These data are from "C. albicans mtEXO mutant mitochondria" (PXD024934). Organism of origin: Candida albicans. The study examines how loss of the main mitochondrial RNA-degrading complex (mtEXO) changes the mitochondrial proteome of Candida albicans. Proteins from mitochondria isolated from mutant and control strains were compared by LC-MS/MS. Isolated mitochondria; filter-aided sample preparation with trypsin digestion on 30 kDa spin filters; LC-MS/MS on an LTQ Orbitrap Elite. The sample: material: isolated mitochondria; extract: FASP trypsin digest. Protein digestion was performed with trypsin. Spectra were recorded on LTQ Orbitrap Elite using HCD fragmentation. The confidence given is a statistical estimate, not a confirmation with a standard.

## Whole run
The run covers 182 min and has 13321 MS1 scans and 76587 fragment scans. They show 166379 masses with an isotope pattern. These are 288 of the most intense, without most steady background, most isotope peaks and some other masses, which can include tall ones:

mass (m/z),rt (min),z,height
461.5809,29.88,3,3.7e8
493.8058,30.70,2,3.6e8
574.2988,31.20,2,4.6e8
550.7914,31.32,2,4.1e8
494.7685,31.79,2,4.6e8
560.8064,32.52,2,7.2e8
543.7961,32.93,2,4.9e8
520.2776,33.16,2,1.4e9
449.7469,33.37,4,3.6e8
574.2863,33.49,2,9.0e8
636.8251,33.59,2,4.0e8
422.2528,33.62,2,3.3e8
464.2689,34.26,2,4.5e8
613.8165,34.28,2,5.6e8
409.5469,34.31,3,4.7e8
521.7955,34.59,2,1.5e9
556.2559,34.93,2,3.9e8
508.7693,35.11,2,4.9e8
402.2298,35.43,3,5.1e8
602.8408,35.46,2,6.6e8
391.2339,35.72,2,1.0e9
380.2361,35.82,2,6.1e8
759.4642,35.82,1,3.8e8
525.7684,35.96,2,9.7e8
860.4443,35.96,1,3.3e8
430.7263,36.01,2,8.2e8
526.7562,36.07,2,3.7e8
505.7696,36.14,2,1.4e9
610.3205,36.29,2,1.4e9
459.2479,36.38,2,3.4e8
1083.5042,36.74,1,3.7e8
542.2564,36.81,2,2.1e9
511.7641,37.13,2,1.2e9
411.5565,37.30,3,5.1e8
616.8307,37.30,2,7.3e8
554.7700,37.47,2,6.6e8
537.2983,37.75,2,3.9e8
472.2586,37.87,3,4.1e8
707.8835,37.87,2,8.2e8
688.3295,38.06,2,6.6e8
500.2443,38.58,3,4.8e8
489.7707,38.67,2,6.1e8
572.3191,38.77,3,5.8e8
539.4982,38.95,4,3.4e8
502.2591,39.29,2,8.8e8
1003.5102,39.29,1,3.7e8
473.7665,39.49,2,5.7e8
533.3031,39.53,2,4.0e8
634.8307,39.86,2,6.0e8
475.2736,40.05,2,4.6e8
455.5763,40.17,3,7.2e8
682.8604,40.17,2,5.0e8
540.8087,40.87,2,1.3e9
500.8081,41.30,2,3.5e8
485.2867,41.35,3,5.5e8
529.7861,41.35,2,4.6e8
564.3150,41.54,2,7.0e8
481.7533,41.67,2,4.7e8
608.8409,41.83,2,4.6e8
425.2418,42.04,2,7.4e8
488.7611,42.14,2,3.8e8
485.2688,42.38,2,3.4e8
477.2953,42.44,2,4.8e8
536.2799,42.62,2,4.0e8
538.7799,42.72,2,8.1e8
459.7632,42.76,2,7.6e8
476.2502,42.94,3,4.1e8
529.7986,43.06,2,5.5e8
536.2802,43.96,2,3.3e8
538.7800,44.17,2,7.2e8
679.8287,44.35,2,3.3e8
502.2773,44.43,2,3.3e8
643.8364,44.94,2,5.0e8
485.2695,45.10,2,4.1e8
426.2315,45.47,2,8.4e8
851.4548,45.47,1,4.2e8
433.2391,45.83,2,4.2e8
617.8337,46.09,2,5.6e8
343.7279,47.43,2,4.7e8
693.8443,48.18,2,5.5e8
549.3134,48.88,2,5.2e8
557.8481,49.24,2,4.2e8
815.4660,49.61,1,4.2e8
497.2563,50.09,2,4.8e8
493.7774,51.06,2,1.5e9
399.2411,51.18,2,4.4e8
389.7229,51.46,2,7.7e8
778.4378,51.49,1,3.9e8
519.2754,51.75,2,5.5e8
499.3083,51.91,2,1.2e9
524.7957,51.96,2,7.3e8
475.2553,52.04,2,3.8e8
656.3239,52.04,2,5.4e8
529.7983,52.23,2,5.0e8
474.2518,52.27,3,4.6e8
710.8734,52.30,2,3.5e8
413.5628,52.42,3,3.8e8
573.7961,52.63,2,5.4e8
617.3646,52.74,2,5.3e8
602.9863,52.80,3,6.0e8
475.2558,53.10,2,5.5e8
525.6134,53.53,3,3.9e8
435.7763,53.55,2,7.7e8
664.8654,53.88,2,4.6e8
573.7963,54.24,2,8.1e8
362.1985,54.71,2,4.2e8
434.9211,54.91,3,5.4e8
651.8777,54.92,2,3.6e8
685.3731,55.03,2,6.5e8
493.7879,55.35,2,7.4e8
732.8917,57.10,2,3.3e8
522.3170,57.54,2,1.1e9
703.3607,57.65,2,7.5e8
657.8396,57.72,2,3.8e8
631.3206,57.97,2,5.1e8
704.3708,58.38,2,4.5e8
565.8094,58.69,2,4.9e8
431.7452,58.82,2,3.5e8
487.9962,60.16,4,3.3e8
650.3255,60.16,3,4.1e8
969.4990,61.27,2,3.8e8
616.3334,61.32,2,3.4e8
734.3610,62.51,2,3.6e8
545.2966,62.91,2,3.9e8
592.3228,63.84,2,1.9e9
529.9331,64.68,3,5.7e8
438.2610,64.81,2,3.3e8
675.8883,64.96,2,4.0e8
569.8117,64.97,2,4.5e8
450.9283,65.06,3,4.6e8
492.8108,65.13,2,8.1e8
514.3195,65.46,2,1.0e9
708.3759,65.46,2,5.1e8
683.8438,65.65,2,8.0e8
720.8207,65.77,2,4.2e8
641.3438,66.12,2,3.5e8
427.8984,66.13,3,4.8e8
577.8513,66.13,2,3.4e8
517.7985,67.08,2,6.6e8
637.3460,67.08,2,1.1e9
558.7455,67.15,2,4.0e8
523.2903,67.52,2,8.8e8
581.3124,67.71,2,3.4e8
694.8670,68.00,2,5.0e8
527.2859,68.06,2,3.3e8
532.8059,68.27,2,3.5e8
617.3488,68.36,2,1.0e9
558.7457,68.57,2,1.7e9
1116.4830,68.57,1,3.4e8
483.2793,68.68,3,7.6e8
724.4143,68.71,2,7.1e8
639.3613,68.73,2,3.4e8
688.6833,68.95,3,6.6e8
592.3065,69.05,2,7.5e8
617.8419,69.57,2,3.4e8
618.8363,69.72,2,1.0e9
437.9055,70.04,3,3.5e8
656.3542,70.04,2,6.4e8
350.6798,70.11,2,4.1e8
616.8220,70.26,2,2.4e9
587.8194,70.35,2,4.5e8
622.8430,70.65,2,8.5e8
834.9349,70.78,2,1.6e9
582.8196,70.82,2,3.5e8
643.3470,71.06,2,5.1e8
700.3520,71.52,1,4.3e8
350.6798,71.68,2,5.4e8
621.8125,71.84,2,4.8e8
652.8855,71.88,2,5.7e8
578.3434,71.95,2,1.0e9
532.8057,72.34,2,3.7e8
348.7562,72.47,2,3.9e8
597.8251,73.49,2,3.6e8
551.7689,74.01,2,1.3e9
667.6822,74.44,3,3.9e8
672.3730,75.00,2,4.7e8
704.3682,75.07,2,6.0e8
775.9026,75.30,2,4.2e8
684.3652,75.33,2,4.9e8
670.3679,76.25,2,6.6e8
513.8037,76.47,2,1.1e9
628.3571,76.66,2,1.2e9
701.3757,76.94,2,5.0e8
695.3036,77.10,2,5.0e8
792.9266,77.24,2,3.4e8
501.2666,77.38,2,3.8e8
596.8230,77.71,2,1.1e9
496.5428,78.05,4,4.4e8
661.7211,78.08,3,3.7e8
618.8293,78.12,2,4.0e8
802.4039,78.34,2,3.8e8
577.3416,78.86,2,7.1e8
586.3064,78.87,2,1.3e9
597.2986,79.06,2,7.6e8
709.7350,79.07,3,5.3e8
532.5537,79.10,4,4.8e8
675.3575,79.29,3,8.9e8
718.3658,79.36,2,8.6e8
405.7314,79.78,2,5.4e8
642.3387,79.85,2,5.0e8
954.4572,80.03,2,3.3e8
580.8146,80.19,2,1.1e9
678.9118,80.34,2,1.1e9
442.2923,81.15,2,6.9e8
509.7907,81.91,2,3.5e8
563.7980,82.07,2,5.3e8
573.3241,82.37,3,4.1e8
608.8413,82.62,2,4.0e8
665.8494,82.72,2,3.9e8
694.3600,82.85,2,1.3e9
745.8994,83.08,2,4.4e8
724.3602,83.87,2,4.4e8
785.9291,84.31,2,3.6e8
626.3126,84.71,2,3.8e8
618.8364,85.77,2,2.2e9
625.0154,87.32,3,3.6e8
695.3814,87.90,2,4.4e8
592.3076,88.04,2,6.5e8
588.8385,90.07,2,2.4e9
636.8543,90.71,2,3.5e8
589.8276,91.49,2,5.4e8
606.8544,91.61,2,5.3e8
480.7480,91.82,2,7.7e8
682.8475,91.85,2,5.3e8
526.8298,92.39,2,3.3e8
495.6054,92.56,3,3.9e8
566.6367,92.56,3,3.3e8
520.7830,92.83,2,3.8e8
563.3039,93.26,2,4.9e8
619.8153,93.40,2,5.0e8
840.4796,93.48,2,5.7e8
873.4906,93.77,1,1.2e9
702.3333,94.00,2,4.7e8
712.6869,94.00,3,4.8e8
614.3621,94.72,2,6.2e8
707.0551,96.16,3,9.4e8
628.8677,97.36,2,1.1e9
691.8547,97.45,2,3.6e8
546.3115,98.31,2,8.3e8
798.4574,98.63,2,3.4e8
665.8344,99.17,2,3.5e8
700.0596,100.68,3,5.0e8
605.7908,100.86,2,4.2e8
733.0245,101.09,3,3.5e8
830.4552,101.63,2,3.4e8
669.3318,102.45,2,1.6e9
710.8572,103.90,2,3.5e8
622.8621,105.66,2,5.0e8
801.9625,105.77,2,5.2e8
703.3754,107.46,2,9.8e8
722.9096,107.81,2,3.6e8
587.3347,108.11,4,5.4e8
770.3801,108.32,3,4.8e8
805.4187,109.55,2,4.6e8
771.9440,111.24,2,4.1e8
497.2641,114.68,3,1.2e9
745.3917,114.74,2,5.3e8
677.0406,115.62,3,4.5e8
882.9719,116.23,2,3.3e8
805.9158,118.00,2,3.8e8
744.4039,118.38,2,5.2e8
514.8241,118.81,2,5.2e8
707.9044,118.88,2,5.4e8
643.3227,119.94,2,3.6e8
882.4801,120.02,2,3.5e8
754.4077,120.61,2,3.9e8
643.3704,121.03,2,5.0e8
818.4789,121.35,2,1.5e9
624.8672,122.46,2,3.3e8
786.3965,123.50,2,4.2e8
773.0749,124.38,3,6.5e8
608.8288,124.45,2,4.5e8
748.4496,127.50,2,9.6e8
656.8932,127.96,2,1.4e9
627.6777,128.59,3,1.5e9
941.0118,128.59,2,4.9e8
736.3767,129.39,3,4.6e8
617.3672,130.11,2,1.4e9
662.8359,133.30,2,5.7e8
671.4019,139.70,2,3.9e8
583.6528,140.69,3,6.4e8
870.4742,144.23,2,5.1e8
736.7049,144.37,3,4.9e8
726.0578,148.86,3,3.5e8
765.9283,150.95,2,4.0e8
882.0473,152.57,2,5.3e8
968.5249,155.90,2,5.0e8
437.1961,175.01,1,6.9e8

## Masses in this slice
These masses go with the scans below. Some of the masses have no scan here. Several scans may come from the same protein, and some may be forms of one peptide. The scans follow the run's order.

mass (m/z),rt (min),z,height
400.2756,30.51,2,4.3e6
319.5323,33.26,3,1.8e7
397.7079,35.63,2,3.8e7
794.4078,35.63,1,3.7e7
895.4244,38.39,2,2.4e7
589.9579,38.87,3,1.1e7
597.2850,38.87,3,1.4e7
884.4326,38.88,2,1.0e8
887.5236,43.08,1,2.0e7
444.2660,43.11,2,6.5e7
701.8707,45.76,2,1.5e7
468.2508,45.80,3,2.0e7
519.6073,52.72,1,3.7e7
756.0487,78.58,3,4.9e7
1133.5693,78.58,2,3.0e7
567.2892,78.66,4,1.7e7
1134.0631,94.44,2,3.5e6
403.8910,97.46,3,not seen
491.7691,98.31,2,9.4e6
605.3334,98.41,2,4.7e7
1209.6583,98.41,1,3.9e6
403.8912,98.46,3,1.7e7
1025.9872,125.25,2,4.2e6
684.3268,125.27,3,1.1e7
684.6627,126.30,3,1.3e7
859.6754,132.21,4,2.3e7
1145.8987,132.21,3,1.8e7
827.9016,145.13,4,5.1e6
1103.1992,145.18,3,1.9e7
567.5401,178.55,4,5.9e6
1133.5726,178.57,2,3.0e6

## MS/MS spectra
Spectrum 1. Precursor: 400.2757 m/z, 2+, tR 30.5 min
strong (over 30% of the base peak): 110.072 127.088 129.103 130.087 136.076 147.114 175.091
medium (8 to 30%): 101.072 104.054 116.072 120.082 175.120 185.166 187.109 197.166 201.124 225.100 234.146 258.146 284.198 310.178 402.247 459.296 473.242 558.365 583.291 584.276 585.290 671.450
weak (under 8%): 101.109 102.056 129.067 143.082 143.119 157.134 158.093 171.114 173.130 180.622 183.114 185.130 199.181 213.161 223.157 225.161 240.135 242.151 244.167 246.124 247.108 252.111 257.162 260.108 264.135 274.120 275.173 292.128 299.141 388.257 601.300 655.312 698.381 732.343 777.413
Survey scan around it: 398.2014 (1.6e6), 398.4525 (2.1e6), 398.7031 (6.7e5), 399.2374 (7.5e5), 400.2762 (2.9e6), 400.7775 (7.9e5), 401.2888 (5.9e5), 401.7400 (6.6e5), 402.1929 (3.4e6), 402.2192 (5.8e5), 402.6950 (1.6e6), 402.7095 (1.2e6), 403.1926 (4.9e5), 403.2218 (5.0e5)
Suggested sequence: KLVALQK [very strong, 99%]
Source protein: a variant or close relative of Superoxide dismutase [Mn], mitochondrial (SOD2, O13401)
Annotated peaks:
147.114,y1
275.173,y2
388.257,y3
459.296,y4
558.365,y5
671.450,y6
129.103,y1-H2O
130.087,y1-NH3
257.162,y2-H2O
258.146,y2-NH3
225.161,b2-NH3
101.109,a1
101.072,immonium Q

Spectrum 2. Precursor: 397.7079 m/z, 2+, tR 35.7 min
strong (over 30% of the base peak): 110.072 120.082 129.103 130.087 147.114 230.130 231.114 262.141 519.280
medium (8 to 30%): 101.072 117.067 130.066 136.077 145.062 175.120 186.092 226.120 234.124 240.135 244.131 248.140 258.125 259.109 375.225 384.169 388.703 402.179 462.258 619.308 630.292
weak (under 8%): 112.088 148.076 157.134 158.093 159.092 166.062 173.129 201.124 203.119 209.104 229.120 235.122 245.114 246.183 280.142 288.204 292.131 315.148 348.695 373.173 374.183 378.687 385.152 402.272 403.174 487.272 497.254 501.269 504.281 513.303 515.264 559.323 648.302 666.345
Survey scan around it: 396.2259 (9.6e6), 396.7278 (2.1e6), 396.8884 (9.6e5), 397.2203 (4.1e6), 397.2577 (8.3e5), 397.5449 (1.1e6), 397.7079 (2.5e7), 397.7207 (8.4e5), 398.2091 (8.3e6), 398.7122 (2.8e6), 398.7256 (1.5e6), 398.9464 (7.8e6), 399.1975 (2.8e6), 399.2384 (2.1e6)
Suggested sequence: QFGSLDK [very strong, 99%]
Source protein: Superoxide dismutase [Mn], mitochondrial (SOD2, O13401)
Annotated peaks:
147.114,y1
262.141,y2
375.225,y3
462.258,y4
519.280,y5
666.345,y6
648.302,b6
129.103,y1-H2O
130.087,y1-NH3
244.131,y2-H2O
245.114,y2-NH3
501.269,y5-H2O
258.125,b2-H2O
259.109,b2-NH3
315.148,b3-H2O
402.179,b4-H2O
515.264,b5-H2O
630.292,b6-H2O
101.072,a1
248.140,a2
388.703,prec-H2O++
117.067,internal GS-CO
145.062,internal GS
173.129,internal SL-CO
201.124,internal SL
229.120,internal LD
292.131,internal FGS
373.173,internal GSLD
120.082,immonium F

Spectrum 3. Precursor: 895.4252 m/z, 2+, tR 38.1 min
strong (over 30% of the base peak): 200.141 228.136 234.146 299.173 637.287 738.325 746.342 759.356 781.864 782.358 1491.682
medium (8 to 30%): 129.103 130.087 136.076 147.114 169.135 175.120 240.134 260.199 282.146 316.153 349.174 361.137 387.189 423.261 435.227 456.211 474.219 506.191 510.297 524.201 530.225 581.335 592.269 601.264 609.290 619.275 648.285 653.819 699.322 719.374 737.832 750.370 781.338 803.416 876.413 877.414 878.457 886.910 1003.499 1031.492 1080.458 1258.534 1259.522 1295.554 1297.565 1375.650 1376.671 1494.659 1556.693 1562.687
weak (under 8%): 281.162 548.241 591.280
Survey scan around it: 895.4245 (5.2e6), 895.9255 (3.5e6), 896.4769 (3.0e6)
Suggested sequence: NLAPVSQGGGQPPSEDSK with a sodium ion in place of a proton (+21.982 Da); the site is not settled [weak, 40%] or none of these [weak, 60%]
Source protein: Superoxide dismutase [Mn], mitochondrial (SOD2, O13401), if the peptide is right
Annotated peaks:
147.114,y1
234.146,y2
349.174,y3
781.338,y7
1080.458,y11
1295.554,y13
648.285,y13++
1491.682,y15
746.342,y15++
781.864,y16++
228.136,b2
299.173,b3
1556.693,b16
129.103,y1-H2O
130.087,y1-NH3
737.832,y15-NH3++
281.162,b3-H2O
282.146,b3-NH3
200.141,a2
886.910,prec-NH3++

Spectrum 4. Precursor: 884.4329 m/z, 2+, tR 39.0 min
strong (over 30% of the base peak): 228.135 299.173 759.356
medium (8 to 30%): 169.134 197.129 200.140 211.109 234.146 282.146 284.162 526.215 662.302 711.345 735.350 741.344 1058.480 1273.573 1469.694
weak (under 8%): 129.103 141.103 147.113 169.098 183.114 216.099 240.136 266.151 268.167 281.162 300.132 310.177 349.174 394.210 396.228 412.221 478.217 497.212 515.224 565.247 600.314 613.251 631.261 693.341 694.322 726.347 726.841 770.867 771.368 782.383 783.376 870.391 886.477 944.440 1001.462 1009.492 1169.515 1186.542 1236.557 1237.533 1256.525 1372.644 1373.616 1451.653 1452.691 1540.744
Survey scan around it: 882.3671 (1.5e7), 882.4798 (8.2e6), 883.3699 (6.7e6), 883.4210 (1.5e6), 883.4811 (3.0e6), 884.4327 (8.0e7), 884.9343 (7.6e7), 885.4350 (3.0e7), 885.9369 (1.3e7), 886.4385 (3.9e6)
Suggested sequence: NLAPVSQGGGQPPSEDSK [very strong, 99%]
Source protein: Superoxide dismutase [Mn], mitochondrial (SOD2, O13401)
Annotated peaks:
147.113,y1
234.146,y2
349.174,y3
478.217,y4
565.247,y5
662.302,y6
759.356,y7
944.440,y9
1001.462,y10
1058.480,y11
1186.542,y12
1273.573,y13
1372.644,y14
1469.694,y15
735.350,y15++
1540.744,y16
770.867,y16++
228.135,b2
299.173,b3
396.228,b4
129.103,y1-H2O
741.344,y7-H2O
870.391,y8-NH3
1169.515,y12-NH3
726.347,y15-H2O++
726.841,y15-NH3++
211.109,b2-NH3
281.162,b3-H2O
282.146,b3-NH3
200.140,a2
141.103,internal AP-CO
169.098,internal AP
169.134,internal PV-CO
197.129,internal PV
216.099,internal SQ
266.151,internal PVS-H2O
268.167,internal APV
284.162,internal PVS
300.132,internal QGGG
412.221,internal PVSQ
526.215,internal PPSED
613.251,internal PPSEDS
771.368,y16++ 13C

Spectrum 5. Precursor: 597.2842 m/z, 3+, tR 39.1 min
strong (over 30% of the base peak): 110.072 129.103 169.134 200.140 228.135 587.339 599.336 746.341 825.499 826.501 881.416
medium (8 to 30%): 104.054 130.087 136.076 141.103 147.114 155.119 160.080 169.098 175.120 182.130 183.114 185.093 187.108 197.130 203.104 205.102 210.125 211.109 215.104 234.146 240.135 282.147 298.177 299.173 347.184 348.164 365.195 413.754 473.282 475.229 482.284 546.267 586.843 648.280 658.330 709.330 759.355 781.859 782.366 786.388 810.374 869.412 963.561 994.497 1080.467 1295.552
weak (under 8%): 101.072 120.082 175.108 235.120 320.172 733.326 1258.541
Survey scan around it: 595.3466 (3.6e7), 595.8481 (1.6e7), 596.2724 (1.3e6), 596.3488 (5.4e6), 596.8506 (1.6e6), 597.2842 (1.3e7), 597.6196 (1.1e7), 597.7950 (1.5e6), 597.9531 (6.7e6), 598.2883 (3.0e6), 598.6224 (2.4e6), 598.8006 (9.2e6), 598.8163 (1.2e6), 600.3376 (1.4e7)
Suggested sequence: NLAPVSQGGGQPPSEDSK with a sodium ion in place of a proton (+21.982 Da) (unlocalised) [weak, 40%] or none of these [weak, 60%]
Source protein: Superoxide dismutase [Mn], mitochondrial (SOD2, O13401), if the peptide is right
Annotated peaks:
147.114,y1
234.146,y2
1080.467,y11
1295.552,y13
648.280,y13++
746.341,y15++
781.859,y16++
228.135,b2
299.173,b3
129.103,y1-H2O
130.087,y1-NH3
210.125,b2-H2O
211.109,b2-NH3
282.147,b3-NH3
200.140,a2
101.072,immonium Q
782.366,y16++ 13C

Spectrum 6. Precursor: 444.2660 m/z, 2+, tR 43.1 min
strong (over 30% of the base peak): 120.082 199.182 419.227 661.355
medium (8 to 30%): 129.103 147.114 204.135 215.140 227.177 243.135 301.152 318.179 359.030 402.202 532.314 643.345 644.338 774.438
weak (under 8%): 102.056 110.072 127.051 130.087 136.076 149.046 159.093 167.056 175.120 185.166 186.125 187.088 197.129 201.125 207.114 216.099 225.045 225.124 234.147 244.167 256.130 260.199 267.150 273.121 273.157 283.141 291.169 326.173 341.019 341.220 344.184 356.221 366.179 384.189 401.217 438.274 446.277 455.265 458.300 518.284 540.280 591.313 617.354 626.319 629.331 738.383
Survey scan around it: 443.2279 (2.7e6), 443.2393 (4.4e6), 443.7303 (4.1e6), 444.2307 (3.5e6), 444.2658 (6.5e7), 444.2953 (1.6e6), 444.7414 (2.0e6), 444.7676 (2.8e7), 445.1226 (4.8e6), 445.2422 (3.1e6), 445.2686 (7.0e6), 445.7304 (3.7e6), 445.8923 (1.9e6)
Suggested sequence: LIEITNGK [very strong, 99%]
Source protein: Superoxide dismutase [Mn], mitochondrial (SOD2, O13401)
Annotated peaks:
147.114,y1
204.135,y2
318.179,y3
419.227,y4
532.314,y5
661.355,y6
774.438,y7
227.177,b2
356.221,b3
129.103,y1-H2O
130.087,y1-NH3
186.125,y2-H2O
301.152,y3-NH3
401.217,y4-H2O
402.202,y4-NH3
643.345,y6-H2O
199.182,a2
197.129,internal IT-H2O
215.140,internal IT
216.099,internal TN
225.124,internal IE-H2O
243.135,internal IE
273.121,internal TNG
326.173,internal EIT-H2O
344.184,internal EIT
102.056,immonium E

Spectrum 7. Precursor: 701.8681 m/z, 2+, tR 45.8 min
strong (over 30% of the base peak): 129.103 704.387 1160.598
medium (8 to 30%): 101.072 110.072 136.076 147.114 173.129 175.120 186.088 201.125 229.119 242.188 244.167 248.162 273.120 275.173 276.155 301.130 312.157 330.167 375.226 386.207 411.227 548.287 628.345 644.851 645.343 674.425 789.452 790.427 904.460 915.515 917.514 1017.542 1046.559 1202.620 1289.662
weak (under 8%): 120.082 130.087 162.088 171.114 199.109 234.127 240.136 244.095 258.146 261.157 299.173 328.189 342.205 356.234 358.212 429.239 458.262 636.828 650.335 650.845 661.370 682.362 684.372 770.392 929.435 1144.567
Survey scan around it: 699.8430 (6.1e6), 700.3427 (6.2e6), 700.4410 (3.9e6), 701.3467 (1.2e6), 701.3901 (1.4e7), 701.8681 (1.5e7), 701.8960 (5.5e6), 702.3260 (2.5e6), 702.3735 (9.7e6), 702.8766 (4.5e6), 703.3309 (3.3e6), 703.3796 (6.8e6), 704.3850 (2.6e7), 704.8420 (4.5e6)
Suggested sequence: ISGQINEIHYTK [strong, 90%]
Source protein: Superoxide dismutase [Mn], mitochondrial (SOD2, O13401)
Annotated peaks:
147.114,y1
248.162,y2
411.227,y3
548.287,y4
661.370,y5
904.460,y7
1017.542,y8
1202.620,y10
1289.662,y11
201.125,b2
258.146,b3
386.207,b4
129.103,y1-H2O
130.087,y1-NH3
240.136,b3-H2O
173.129,a2
358.212,a4
273.120,internal SGQ
299.173,internal GQI
101.072,immonium Q
110.072,immonium H
136.076,immonium Y

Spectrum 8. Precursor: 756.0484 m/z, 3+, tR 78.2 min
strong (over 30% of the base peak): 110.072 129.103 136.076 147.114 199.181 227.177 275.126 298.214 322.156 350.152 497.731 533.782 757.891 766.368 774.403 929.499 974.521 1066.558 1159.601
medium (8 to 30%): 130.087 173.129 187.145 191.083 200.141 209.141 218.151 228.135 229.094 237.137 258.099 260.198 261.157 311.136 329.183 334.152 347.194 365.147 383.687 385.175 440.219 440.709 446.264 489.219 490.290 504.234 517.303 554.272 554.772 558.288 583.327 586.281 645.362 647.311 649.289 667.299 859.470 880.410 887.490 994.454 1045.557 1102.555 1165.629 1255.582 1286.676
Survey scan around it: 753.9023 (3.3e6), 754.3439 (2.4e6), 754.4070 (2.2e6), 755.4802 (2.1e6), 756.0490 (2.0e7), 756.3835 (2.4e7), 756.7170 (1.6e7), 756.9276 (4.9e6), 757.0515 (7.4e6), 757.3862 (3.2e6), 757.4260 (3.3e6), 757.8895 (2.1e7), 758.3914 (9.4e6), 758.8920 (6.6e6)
Suggested sequence: HHQTYVNNLNASIEQAVEAK [very strong, 99%]
Source protein: Superoxide dismutase [Mn], mitochondrial (SOD2, O13401)
Annotated peaks:
147.114,y1
218.151,y2
347.194,y3
446.264,y4
517.303,y5
645.362,y6
774.403,y7
887.490,y8
974.521,y9
1045.557,y10
1159.601,y11
275.126,b2
504.234,b4
667.299,b5
334.152,b5++
766.368,b6
383.687,b6++
880.410,b7
440.709,b7++
994.454,b8
497.731,b8++
554.272,b9++
129.103,y1-H2O
130.087,y1-NH3
200.141,y2-H2O
329.183,y3-H2O
385.175,b3-H2O
649.289,b5-H2O
489.219,b8-NH3++
228.135,internal NL
229.094,internal NN
110.072,immonium H
136.076,immonium Y
554.772,b9++ 13C

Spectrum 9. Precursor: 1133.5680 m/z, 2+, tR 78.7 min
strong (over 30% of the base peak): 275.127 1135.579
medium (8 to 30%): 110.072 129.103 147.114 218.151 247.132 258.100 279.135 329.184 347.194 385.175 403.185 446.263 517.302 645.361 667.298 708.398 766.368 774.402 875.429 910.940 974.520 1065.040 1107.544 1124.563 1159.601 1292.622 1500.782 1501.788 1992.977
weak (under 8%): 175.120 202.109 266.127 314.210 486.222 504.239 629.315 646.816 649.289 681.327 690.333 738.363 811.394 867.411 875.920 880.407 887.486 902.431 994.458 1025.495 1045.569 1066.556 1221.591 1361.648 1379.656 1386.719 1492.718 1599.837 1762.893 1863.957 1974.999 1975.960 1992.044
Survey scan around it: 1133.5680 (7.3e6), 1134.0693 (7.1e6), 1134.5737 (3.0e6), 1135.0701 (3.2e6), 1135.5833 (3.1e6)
Same neutral mass as scan 8, in a different charge state and at about the same time. The peaks in common include that scan's y4, y5, y6, y7, y8, y9, y10 and y11.
Suggested sequence: HHQTYVNNLNASIEQAVEAK [very strong, 99%]
Source protein: Superoxide dismutase [Mn], mitochondrial (SOD2, O13401)
Annotated peaks:
147.114,y1
218.151,y2
347.194,y3
446.263,y4
517.302,y5
645.361,y6
774.402,y7
887.486,y8
974.520,y9
1045.569,y10
1159.601,y11
1386.719,y13
1500.782,y14
1599.837,y15
1762.893,y16
1863.957,y17
1065.040,y19++
275.127,b2
403.185,b3
504.239,b4
667.298,b5
766.368,b6
880.407,b7
994.458,b8
1107.544,b9
1221.591,b10
1292.622,b11
646.816,b11++
1379.656,b12
690.333,b12++
1492.718,b13
811.394,b14++
875.429,b15++
910.940,b16++
129.103,y1-H2O
329.184,y3-H2O
1974.999,y18-NH3
385.175,b3-H2O
486.222,b4-H2O
649.289,b5-H2O
1361.648,b12-H2O
681.327,b12-H2O++
738.363,b13-NH3++
902.431,b16-NH3++
247.132,a2
1124.563,prec-H2O++
266.127,internal HQ
110.072,immonium H
1501.788,y14 13C

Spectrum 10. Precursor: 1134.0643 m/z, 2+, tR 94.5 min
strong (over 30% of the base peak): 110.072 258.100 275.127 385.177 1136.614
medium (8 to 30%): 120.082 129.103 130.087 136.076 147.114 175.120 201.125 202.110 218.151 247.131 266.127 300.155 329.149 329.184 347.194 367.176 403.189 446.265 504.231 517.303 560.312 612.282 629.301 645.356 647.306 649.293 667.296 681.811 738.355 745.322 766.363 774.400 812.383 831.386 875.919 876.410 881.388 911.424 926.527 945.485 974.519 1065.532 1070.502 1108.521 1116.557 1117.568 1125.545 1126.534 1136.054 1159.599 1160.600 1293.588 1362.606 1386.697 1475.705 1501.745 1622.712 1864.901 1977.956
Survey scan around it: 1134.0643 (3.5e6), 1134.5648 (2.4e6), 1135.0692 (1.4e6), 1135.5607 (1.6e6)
Compared with scan 8, the neutral mass is about 0.99 Da heavier. Shared peaks include that scan's y2, y3, y4, y5, y6, y7, y9 and y11. Shifted by that mass: scan 8's b7 to 881.388.
Suggested sequence: HHQTYVN[Deamidated]NLNASIEQAVEAK [strong, 95%]
Source protein: Superoxide dismutase [Mn], mitochondrial (SOD2, O13401)
Annotated peaks:
147.114,y1
218.151,y2
347.194,y3
446.265,y4
517.303,y5
645.356,y6
774.400,y7
974.519,y9
1159.599,y11
1386.697,y13
1501.745,y14
1864.901,y17
1065.532,y19++
275.127,b2
403.189,b3
504.231,b4
667.296,b5
766.363,b6
881.388,b7
1108.521,b9
1293.588,b11
647.306,b11++
875.919,b15++
911.424,b16++
129.103,y1-H2O
130.087,y1-NH3
201.125,y2-NH3
329.184,y3-H2O
385.177,b3-H2O
649.293,b5-H2O
1362.606,b12-H2O
681.811,b12-H2O++
1475.705,b13-H2O
738.355,b13-H2O++
247.131,a2
1125.545,prec-NH3++
266.127,internal HQ
300.155,internal AVE
329.149,internal VN[Deamidated]N
367.176,internal HQT
110.072,immonium H
136.076,immonium Y
1160.600,y11 13C

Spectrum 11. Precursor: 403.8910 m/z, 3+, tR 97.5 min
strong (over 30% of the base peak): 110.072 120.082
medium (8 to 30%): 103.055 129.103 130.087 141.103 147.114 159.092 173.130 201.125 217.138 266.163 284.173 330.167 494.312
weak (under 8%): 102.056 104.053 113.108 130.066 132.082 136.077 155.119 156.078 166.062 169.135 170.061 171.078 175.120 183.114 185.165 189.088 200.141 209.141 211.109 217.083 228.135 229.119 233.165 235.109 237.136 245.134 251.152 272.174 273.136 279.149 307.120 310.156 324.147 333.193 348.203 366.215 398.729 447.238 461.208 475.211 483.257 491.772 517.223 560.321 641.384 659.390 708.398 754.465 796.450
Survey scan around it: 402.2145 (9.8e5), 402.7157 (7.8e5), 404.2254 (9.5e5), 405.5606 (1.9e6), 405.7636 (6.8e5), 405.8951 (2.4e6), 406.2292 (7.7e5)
Suggested sequence: NLWHVINWK [very strong, 99%]
Source protein: Superoxide dismutase [Mn], mitochondrial (SOD2, O13401)
Annotated peaks:
147.114,y1
333.193,y2
447.238,y3
560.321,y4
659.390,y5
796.450,y6
398.729,y6++
491.772,y7++
228.135,b2
129.103,y1-H2O
130.087,y1-NH3
483.257,y7-NH3++
211.109,b2-NH3
200.141,a2
110.072,immonium H
159.092,immonium W

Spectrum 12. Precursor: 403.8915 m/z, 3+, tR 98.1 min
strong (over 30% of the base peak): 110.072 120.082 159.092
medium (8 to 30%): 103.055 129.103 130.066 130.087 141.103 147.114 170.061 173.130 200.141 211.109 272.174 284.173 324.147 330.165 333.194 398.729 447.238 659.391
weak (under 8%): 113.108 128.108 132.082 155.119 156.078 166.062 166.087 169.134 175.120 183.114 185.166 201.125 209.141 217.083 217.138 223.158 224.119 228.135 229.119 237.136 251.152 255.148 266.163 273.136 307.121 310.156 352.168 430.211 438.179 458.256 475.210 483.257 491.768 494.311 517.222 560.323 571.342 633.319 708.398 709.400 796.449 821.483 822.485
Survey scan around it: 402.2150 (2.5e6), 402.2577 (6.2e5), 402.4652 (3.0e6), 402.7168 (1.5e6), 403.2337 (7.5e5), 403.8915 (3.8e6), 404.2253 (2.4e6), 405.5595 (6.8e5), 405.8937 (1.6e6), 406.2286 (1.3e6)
Same precursor as scan 11. The peaks in common include scan 11's y1, y2, y3, y4, y5, y6, y6++ and y7++.
Suggested sequence: NLWHVINWK [very strong, 99%]
Source protein: Superoxide dismutase [Mn], mitochondrial (SOD2, O13401)
Annotated peaks:
147.114,y1
333.194,y2
447.238,y3
560.323,y4
659.391,y5
796.449,y6
398.729,y6++
491.768,y7++
228.135,b2
129.103,y1-H2O
130.087,y1-NH3
430.211,y3-NH3
483.257,y7-NH3++
211.109,b2-NH3
633.319,b5-NH3
200.141,a2
110.072,immonium H
159.092,immonium W

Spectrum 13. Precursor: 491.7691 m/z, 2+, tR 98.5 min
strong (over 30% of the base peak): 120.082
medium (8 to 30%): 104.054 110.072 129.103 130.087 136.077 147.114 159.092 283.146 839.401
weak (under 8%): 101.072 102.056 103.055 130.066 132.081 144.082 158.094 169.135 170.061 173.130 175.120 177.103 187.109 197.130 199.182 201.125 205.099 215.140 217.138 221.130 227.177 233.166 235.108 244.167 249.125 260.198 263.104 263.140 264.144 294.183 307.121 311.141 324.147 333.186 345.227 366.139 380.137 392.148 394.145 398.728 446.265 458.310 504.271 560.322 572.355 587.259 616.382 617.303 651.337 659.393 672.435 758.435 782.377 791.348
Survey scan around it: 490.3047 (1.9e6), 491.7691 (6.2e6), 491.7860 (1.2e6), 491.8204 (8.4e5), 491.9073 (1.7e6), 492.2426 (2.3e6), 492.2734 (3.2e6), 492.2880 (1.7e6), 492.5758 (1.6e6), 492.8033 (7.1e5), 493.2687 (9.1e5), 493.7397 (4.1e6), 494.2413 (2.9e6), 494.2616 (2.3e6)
Against scan 11, the neutral mass is about 227.13 Da lighter. Recurring here: scan 11's y1, y4, y5 and y6++.
Suggested sequence: WHVINWK [moderate, 80%] or none of these [very weak, 20%]
Source protein: Superoxide dismutase [Mn], mitochondrial (SOD2, O13401), if the peptide is right
Annotated peaks:
147.114,y1
560.322,y4
659.393,y5
398.728,y6++
324.147,b2
129.103,y1-H2O
130.087,y1-NH3
110.072,immonium H
159.092,immonium W

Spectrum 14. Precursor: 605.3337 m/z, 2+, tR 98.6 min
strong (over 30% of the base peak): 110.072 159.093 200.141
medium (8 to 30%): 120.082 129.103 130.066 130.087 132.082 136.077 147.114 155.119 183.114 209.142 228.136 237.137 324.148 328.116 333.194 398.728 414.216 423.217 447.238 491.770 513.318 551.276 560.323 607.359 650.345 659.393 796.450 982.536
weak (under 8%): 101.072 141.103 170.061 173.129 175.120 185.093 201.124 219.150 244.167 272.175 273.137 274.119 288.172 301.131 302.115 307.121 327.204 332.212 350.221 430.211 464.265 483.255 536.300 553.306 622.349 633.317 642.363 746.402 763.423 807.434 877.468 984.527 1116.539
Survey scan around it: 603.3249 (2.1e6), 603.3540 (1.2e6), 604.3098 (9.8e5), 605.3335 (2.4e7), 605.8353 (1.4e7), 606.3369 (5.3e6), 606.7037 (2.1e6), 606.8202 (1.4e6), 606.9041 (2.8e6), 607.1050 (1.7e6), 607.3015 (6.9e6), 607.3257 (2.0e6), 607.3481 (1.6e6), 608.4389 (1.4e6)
Same neutral mass as scan 12, in a different charge state and at about the same time. Recurring here: scan 12's y1, y2, y3, y4, y5, y6, y6++ and y7++.
Suggested sequence: NLWHVINWK [very strong, 99%]
Source protein: Superoxide dismutase [Mn], mitochondrial (SOD2, O13401)
Annotated peaks:
147.114,y1
333.194,y2
447.238,y3
560.323,y4
659.393,y5
796.450,y6
398.728,y6++
982.536,y7
491.770,y7++
228.136,b2
414.216,b3
551.276,b4
650.345,b5
763.423,b6
877.468,b7
129.103,y1-H2O
130.087,y1-NH3
430.211,y3-NH3
642.363,y5-NH3
483.255,y7-NH3++
633.317,b5-NH3
746.402,b6-NH3
200.141,a2
622.349,a5
209.142,internal HV-CO
237.137,internal HV
273.137,internal NW-CO
301.131,internal NW
324.148,internal WH
327.204,internal VIN
350.221,internal HVI
423.217,internal WHV
464.265,internal HVIN
536.300,internal LWHV
110.072,immonium H
159.093,immonium W

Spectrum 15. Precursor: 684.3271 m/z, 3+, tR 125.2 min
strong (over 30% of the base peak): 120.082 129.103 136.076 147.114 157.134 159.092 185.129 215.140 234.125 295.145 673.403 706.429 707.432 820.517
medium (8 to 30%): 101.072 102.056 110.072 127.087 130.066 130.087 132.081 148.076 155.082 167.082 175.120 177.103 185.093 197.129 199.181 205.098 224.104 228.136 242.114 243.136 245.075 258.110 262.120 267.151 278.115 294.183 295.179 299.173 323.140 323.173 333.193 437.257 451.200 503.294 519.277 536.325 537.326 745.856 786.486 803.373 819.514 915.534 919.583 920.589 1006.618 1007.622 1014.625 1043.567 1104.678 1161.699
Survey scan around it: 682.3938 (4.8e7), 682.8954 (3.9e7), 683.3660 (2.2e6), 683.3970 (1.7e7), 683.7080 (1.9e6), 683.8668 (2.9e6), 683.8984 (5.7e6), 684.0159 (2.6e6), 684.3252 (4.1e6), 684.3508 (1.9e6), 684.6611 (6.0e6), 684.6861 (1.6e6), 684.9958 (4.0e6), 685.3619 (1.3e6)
Suggested sequence: AINFN[Deamidated]GGGYLNHC[Carbamidomethyl]LWWK [weak, 60%] or none of these [weak, 40%]
Source protein: Superoxide dismutase [Mn], mitochondrial (SOD2, O13401), if the peptide is right
Annotated peaks:
147.114,y1
333.193,y2
519.277,y3
745.856,y12++
803.373,y13++
185.129,b2
299.173,b3
129.103,y1-H2O
130.087,y1-NH3
157.134,a2
278.115,internal GGY
110.072,immonium H
120.082,immonium F
136.076,immonium Y
159.092,immonium W

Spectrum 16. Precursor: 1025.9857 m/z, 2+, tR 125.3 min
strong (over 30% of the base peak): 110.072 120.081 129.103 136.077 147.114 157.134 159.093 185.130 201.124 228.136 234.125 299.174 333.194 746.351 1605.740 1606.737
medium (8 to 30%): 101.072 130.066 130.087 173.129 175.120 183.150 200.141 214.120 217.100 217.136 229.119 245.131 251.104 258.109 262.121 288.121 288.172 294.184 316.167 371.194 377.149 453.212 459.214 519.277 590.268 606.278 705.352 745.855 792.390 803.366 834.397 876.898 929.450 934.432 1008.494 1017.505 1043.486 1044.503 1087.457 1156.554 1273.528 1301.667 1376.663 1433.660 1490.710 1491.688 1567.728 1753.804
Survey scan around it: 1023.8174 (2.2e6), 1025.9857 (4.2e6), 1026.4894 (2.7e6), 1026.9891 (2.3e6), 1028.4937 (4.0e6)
Suggested sequence: AINFN[Deamidated]GGGYLNHC[Carbamidomethyl]LWWK [strong, 95%]
Source protein: Superoxide dismutase [Mn], mitochondrial (SOD2, O13401)
Annotated peaks:
147.114,y1
333.194,y2
519.277,y3
792.390,y5
929.450,y6
1043.486,y7
1376.663,y10
1490.710,y12
745.855,y12++
1605.740,y13
803.366,y13++
876.898,y14++
185.130,b2
299.174,b3
1008.494,b10
129.103,y1-H2O
130.087,y1-NH3
316.167,y2-NH3
157.134,a2
200.141,internal IN-CO
228.136,internal IN
234.125,internal NF-CO
262.121,internal NF
377.149,internal NFN[Deamidated]
110.072,immonium H
120.081,immonium F
136.077,immonium Y
159.093,immonium W
1606.737,y13 13C

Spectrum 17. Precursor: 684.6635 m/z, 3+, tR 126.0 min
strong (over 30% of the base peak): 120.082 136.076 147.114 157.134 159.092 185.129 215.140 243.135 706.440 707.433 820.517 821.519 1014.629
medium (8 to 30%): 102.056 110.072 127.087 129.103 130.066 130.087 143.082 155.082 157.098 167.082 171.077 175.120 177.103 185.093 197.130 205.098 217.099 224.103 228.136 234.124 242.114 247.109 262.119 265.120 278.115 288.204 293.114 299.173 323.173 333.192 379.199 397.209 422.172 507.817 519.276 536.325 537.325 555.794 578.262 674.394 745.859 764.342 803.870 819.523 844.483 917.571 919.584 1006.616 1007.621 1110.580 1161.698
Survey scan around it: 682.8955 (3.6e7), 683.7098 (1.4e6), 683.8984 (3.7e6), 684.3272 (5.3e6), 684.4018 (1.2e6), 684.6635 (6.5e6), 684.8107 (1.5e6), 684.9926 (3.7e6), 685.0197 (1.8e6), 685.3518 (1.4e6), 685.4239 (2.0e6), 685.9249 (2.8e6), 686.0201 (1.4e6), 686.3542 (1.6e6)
Suggested sequence: AINFN[Deamidated]GGGYLNHC[Carbamidomethyl]LWWK isolated at M+1 [moderate, 65%] or none of these [very weak, 35%]
Source protein: Superoxide dismutase [Mn], mitochondrial (SOD2, O13401), if the peptide is right
Annotated peaks:
147.114,y1
333.192,y2
519.276,y3
745.859,y12++
185.129,b2
299.173,b3
129.103,y1-H2O
130.087,y1-NH3
157.134,a2
278.115,internal GGY
110.072,immonium H
120.082,immonium F
136.076,immonium Y
159.092,immonium W

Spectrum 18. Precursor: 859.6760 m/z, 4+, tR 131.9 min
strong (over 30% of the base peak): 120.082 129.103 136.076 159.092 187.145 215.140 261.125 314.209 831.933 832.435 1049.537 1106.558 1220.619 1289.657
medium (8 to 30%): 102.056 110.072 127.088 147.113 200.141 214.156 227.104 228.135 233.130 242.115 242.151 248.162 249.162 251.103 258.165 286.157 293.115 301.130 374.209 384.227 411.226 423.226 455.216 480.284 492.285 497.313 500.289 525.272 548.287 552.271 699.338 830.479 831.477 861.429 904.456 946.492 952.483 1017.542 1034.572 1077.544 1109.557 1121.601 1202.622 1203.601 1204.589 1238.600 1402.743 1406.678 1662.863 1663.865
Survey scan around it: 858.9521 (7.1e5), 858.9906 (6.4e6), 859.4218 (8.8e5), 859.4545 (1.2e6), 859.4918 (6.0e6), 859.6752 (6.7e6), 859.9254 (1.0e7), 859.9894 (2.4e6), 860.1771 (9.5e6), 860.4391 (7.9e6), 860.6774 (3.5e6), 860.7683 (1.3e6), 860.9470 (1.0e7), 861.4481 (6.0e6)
Relative to scan 7, the neutral mass is about 2032.95 Da heavier. Shared peaks include that scan's y1, y2, y3, y4, y7, y8, y10 and y11.
Suggested sequence: KYSLPELDYEFSATEPYISGQINEIHYTK [very strong, 99%]
Source protein: Superoxide dismutase [Mn], mitochondrial (SOD2, O13401)
Annotated peaks:
147.113,y1
248.162,y2
411.226,y3
548.287,y4
904.456,y7
1017.542,y8
1202.622,y10
1289.657,y11
1402.743,y12
1662.863,y14
831.933,y14++
492.285,b4
946.492,b8
1109.557,b9
1238.600,b10
129.103,y1-H2O
374.209,internal PYI
455.216,internal PELD
102.056,immonium E
110.072,immonium H
120.082,immonium F
136.076,immonium Y
832.435,y14++ 13C
1663.865,y14 13C

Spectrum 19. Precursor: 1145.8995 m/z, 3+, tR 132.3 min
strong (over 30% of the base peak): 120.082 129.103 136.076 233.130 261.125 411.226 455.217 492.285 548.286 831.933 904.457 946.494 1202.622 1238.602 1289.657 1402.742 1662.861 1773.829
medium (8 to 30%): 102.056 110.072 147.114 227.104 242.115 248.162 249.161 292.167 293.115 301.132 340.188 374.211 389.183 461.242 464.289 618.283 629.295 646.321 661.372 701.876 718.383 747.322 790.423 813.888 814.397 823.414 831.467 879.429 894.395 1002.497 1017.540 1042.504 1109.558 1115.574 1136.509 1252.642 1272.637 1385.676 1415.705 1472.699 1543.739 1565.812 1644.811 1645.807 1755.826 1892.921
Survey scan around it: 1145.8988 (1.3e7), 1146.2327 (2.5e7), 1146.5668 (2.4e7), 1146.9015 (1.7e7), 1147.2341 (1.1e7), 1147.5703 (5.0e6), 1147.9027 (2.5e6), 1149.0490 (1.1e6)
The same neutral mass as scan 18, in a different charge state and at about the same time. The peaks in common include scan 18's y4, y7, y8, y10, y11, y12, y14 and y14++.
Suggested sequence: KYSLPELDYEFSATEPYISGQINEIHYTK [very strong, 99%]
Source protein: Superoxide dismutase [Mn], mitochondrial (SOD2, O13401)
Annotated peaks:
147.114,y1
248.162,y2
411.226,y3
548.286,y4
661.372,y5
904.457,y7
1017.540,y8
1202.622,y10
1289.657,y11
1402.742,y12
701.876,y12++
1565.812,y13
1662.861,y14
831.933,y14++
292.167,b2
492.285,b4
718.383,b6
831.467,b7
946.494,b8
1109.558,b9
1238.602,b10
1385.676,b11
1472.699,b12
1543.739,b13
1773.829,b15
129.103,y1-H2O
1272.637,y11-NH3
823.414,y14-NH3++
813.888,b14-H2O++
1755.826,b15-H2O
464.289,a4
227.104,internal PE
233.130,internal PY-CO
261.125,internal PY
293.115,internal YE
301.132,internal HY
340.188,internal LPE
374.211,internal PYI
455.217,internal PELD
461.242,internal YSLP
618.283,internal PELDY
646.321,internal PYISGQ
747.322,internal PELDYE
102.056,immonium E
110.072,immonium H
120.082,immonium F
136.076,immonium Y

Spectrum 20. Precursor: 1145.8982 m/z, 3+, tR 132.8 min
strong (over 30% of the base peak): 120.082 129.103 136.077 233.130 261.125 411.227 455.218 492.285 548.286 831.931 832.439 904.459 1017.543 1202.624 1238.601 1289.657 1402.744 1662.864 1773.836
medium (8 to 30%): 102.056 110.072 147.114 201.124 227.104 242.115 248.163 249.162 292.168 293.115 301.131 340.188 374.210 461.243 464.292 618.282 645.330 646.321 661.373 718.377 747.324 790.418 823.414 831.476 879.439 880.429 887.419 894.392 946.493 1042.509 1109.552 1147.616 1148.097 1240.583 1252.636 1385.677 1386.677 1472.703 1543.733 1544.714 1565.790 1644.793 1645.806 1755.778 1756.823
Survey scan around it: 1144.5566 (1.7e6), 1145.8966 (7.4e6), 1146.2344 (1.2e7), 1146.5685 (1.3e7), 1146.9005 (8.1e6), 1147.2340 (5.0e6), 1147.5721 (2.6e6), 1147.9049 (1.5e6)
The same neutral mass as scan 18, in a different charge state. The peaks in common include that scan's y4, y7, y8, y10, y11, y12, y14 and y14++.
Suggested sequence: KYSLPELDYEFSATEPYISGQINEIHYTK [very strong, 99%]
Source protein: Superoxide dismutase [Mn], mitochondrial (SOD2, O13401)
Annotated peaks:
147.114,y1
248.163,y2
411.227,y3
548.286,y4
661.373,y5
790.418,y6
904.459,y7
1017.543,y8
1202.624,y10
1289.657,y11
645.330,y11++
1402.744,y12
1662.864,y14
831.931,y14++
292.168,b2
492.285,b4
718.377,b6
831.476,b7
946.493,b8
1109.552,b9
1238.601,b10
1385.677,b11
1472.703,b12
1543.733,b13
1644.793,b14
1773.836,b15
887.419,b15++
129.103,y1-H2O
823.414,y14-NH3++
1756.823,b15-NH3
464.292,a4
201.124,internal SL
227.104,internal PE
233.130,internal PY-CO
261.125,internal PY
293.115,internal YE
301.131,internal HY
340.188,internal LPE
374.210,internal PYI
455.218,internal PELD
461.243,internal YSLP
618.282,internal PELDY
646.321,internal PYISGQ
747.324,internal PELDYE
102.056,immonium E
110.072,immonium H
120.082,immonium F
136.077,immonium Y
832.439,y14++ 13C
1386.677,b11 13C
1645.806,b14 13C

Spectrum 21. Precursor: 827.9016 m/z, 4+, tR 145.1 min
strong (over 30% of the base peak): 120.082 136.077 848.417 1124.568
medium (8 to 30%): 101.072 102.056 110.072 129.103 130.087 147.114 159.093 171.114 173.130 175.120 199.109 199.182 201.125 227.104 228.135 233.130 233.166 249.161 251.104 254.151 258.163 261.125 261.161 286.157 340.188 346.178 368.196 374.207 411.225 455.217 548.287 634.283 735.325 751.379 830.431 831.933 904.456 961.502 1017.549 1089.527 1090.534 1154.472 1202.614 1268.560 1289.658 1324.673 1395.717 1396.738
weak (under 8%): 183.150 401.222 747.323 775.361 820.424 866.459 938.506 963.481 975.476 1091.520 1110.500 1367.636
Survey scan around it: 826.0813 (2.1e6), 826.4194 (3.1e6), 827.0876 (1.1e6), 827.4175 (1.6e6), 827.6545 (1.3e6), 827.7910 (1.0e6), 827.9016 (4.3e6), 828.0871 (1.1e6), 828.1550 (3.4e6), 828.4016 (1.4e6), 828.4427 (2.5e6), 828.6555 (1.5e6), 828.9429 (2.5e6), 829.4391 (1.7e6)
Suggested sequence: YSLPELDYEFSATEPYISGQINEIHYTK isolated at M+1 [strong, 90%]
Source protein: Superoxide dismutase [Mn], mitochondrial (SOD2, O13401)
Annotated peaks:
147.114,y1
411.225,y3
548.287,y4
904.456,y7
1017.549,y8
1202.614,y10
1289.658,y11
831.933,y14++
251.104,b2
1110.500,b9
129.103,y1-H2O
130.087,y1-NH3
1090.534,y19-H2O++
346.178,b3-H2O
340.188,internal LPE
374.207,internal PYI
455.217,internal PELD
747.323,internal PELDYE
101.072,immonium Q
102.056,immonium E
110.072,immonium H
120.082,immonium F
136.077,immonium Y

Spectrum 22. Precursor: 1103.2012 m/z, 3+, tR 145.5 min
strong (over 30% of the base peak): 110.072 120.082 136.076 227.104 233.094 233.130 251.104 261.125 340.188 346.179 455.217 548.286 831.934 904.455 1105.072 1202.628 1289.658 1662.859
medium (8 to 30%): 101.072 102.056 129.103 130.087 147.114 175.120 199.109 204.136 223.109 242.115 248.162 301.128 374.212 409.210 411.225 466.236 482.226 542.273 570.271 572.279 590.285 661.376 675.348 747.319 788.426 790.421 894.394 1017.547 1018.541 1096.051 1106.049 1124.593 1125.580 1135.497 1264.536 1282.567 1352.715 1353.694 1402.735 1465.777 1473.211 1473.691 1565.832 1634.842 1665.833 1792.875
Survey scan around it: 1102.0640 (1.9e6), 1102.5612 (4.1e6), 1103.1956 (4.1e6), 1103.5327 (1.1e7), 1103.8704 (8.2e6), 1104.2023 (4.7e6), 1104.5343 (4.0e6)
Compared with scan 20, the neutral mass is about 128.09 Da lighter. Shared peaks include that scan's y6, y7, y8, y10, y11, y12, y14 and y14++. Shifted by that mass: that scan's b6 to 590.285 (b5 here).
Suggested sequence: YSLPELDYEFSATEPYISGQINEIHYTK [very strong, 99%]
Source protein: Superoxide dismutase [Mn], mitochondrial (SOD2, O13401)
Annotated peaks:
147.114,y1
248.162,y2
411.225,y3
548.286,y4
661.376,y5
790.421,y6
904.455,y7
1017.547,y8
1202.628,y10
1289.658,y11
1402.735,y12
1662.859,y14
831.934,y14++
251.104,b2
590.285,b5
129.103,y1-H2O
130.087,y1-NH3
233.094,b2-H2O
346.179,b3-H2O
572.279,b5-H2O
223.109,a2
199.109,internal PE-CO
227.104,internal PE
233.130,internal PY-CO
261.125,internal PY
340.188,internal LPE
374.212,internal PYI
455.217,internal PELD
747.319,internal PELDYE
101.072,immonium Q
102.056,immonium E
110.072,immonium H
120.082,immonium F
136.076,immonium Y

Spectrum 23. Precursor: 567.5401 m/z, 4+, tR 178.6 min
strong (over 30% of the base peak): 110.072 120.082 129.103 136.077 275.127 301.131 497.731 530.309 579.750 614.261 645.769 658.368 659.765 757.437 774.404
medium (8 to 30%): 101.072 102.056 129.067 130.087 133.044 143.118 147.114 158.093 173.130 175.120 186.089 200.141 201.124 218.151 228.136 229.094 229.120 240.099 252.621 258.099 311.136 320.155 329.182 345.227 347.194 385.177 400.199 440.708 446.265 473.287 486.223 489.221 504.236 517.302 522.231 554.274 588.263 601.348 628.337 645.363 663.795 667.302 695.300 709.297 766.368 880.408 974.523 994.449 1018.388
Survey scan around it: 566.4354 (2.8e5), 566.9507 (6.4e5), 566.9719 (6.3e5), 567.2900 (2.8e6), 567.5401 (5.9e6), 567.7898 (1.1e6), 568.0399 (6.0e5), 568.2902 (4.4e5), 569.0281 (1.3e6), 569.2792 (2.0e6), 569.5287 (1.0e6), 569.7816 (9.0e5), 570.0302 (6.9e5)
Suggested sequence: HHQTYVNNLNASIEQAVEAK isolated at M+1 [very strong, 98%]
Source protein: Superoxide dismutase [Mn], mitochondrial (SOD2, O13401)
Annotated peaks:
147.114,y1
218.151,y2
347.194,y3
446.265,y4
517.302,y5
645.363,y6
774.404,y7
974.523,y9
275.127,b2
504.236,b4
252.621,b4++
667.302,b5
766.368,b6
880.408,b7
440.708,b7++
994.449,b8
497.731,b8++
554.274,b9++
129.103,y1-H2O
130.087,y1-NH3
200.141,y2-H2O
201.124,y2-NH3
329.182,y3-H2O
628.337,y6-NH3
385.177,b3-H2O
486.223,b4-H2O
489.221,b8-NH3++
101.072,immonium Q
102.056,immonium E
110.072,immonium H
136.077,immonium Y

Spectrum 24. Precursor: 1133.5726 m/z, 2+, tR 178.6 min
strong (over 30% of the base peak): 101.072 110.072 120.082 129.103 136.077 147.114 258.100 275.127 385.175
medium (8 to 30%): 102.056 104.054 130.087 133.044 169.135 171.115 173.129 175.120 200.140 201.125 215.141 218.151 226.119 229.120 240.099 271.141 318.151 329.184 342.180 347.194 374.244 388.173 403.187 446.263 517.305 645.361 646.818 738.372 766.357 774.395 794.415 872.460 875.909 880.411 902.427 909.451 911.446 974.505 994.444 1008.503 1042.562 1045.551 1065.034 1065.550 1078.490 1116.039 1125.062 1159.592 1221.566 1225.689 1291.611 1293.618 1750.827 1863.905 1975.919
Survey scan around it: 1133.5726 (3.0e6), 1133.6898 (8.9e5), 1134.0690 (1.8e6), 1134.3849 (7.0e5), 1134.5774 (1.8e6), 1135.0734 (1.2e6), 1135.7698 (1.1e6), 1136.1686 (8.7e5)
The same neutral mass as scan 8, in a different charge state, but 100 min later. Shared peaks include scan 8's y3, y4, y5, y6, y7, y9, y10 and y11.
Suggested sequence: HHQTYVNNLNASIEQAVEAK [very strong, 99%]
Source protein: Superoxide dismutase [Mn], mitochondrial (SOD2, O13401)
Annotated peaks:
147.114,y1
218.151,y2
347.194,y3
446.263,y4
517.305,y5
645.361,y6
774.395,y7
974.505,y9
1045.551,y10
1159.592,y11
1065.034,y19++
275.127,b2
403.187,b3
766.357,b6
880.411,b7
994.444,b8
1221.566,b10
646.818,b11++
129.103,y1-H2O
130.087,y1-NH3
200.140,y2-H2O
201.125,y2-NH3
329.184,y3-H2O
385.175,b3-H2O
902.427,b16-NH3++
738.372,a6
1125.062,prec-NH3++
171.115,internal AV
229.120,internal VE
342.180,internal NNL
101.072,immonium Q
102.056,immonium E
110.072,immonium H
136.077,immonium Y

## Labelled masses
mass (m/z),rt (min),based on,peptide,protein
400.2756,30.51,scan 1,KLVALQK,a variant or close relative of SOD2
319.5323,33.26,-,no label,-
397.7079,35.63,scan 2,QFGSLDK,SOD2
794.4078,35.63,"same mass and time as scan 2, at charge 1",QFGSLDK,SOD2
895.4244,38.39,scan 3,"NLAPVSQGGGQPPSEDSK plus a sodium ion in place of a proton (+21.982 Da), site not determined (only a guess)","SOD2, if the peptide is right"
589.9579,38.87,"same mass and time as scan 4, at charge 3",NLAPVSQGGGQPPSEDSK,SOD2
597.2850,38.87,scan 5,"NLAPVSQGGGQPPSEDSK plus a sodium ion in place of a proton (+21.982 Da), site not determined (only a guess)","SOD2, if the peptide is right"
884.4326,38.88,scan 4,NLAPVSQGGGQPPSEDSK,SOD2
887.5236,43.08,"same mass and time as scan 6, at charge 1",LIEITNGK,SOD2
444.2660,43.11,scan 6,LIEITNGK,SOD2
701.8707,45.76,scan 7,ISGQINEIHYTK,SOD2
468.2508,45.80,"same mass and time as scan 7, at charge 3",ISGQINEIHYTK,SOD2
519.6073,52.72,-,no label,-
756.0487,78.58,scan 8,HHQTYVNNLNASIEQAVEAK,SOD2
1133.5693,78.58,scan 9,HHQTYVNNLNASIEQAVEAK,SOD2
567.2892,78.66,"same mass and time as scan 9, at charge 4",HHQTYVNNLNASIEQAVEAK,SOD2
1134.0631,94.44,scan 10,HHQTYVN[Deamidated]NLNASIEQAVEAK,SOD2
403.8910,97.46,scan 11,NLWHVINWK,SOD2
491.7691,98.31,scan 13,WHVINWK (uncertain),"SOD2, if the peptide is right"
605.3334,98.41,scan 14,NLWHVINWK,SOD2
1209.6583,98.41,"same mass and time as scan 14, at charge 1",NLWHVINWK,SOD2
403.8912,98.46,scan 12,NLWHVINWK,SOD2
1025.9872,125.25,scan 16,AINFN[Deamidated]GGGYLNHC[Carbamidomethyl]LWWK,SOD2
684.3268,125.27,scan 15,AINFN[Deamidated]GGGYLNHC[Carbamidomethyl]LWWK (uncertain),"SOD2, if the peptide is right"
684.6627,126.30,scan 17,AINFN[Deamidated]GGGYLNHC[Carbamidomethyl]LWWK isolated at M+1 (uncertain),"SOD2, if the peptide is right"
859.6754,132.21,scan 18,KYSLPELDYEFSATEPYISGQINEIHYTK,SOD2
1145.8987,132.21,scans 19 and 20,KYSLPELDYEFSATEPYISGQINEIHYTK,SOD2
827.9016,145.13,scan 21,YSLPELDYEFSATEPYISGQINEIHYTK isolated at M+1,SOD2
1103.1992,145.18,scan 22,YSLPELDYEFSATEPYISGQINEIHYTK,SOD2
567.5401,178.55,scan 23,HHQTYVNNLNASIEQAVEAK isolated at M+1,SOD2
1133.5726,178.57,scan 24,HHQTYVNNLNASIEQAVEAK,SOD2

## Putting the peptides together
- Scans 1, 2, 4, 6, 7, 8, 9, 10, 11, 12, 14, 16, 18, 19, 20, 21, 22, 23 and 24: 10 peptides of Superoxide dismutase [Mn], mitochondrial (SOD2, O13401) or of its close relatives. Scans 3, 5, 13, 15 and 17 may belong here too.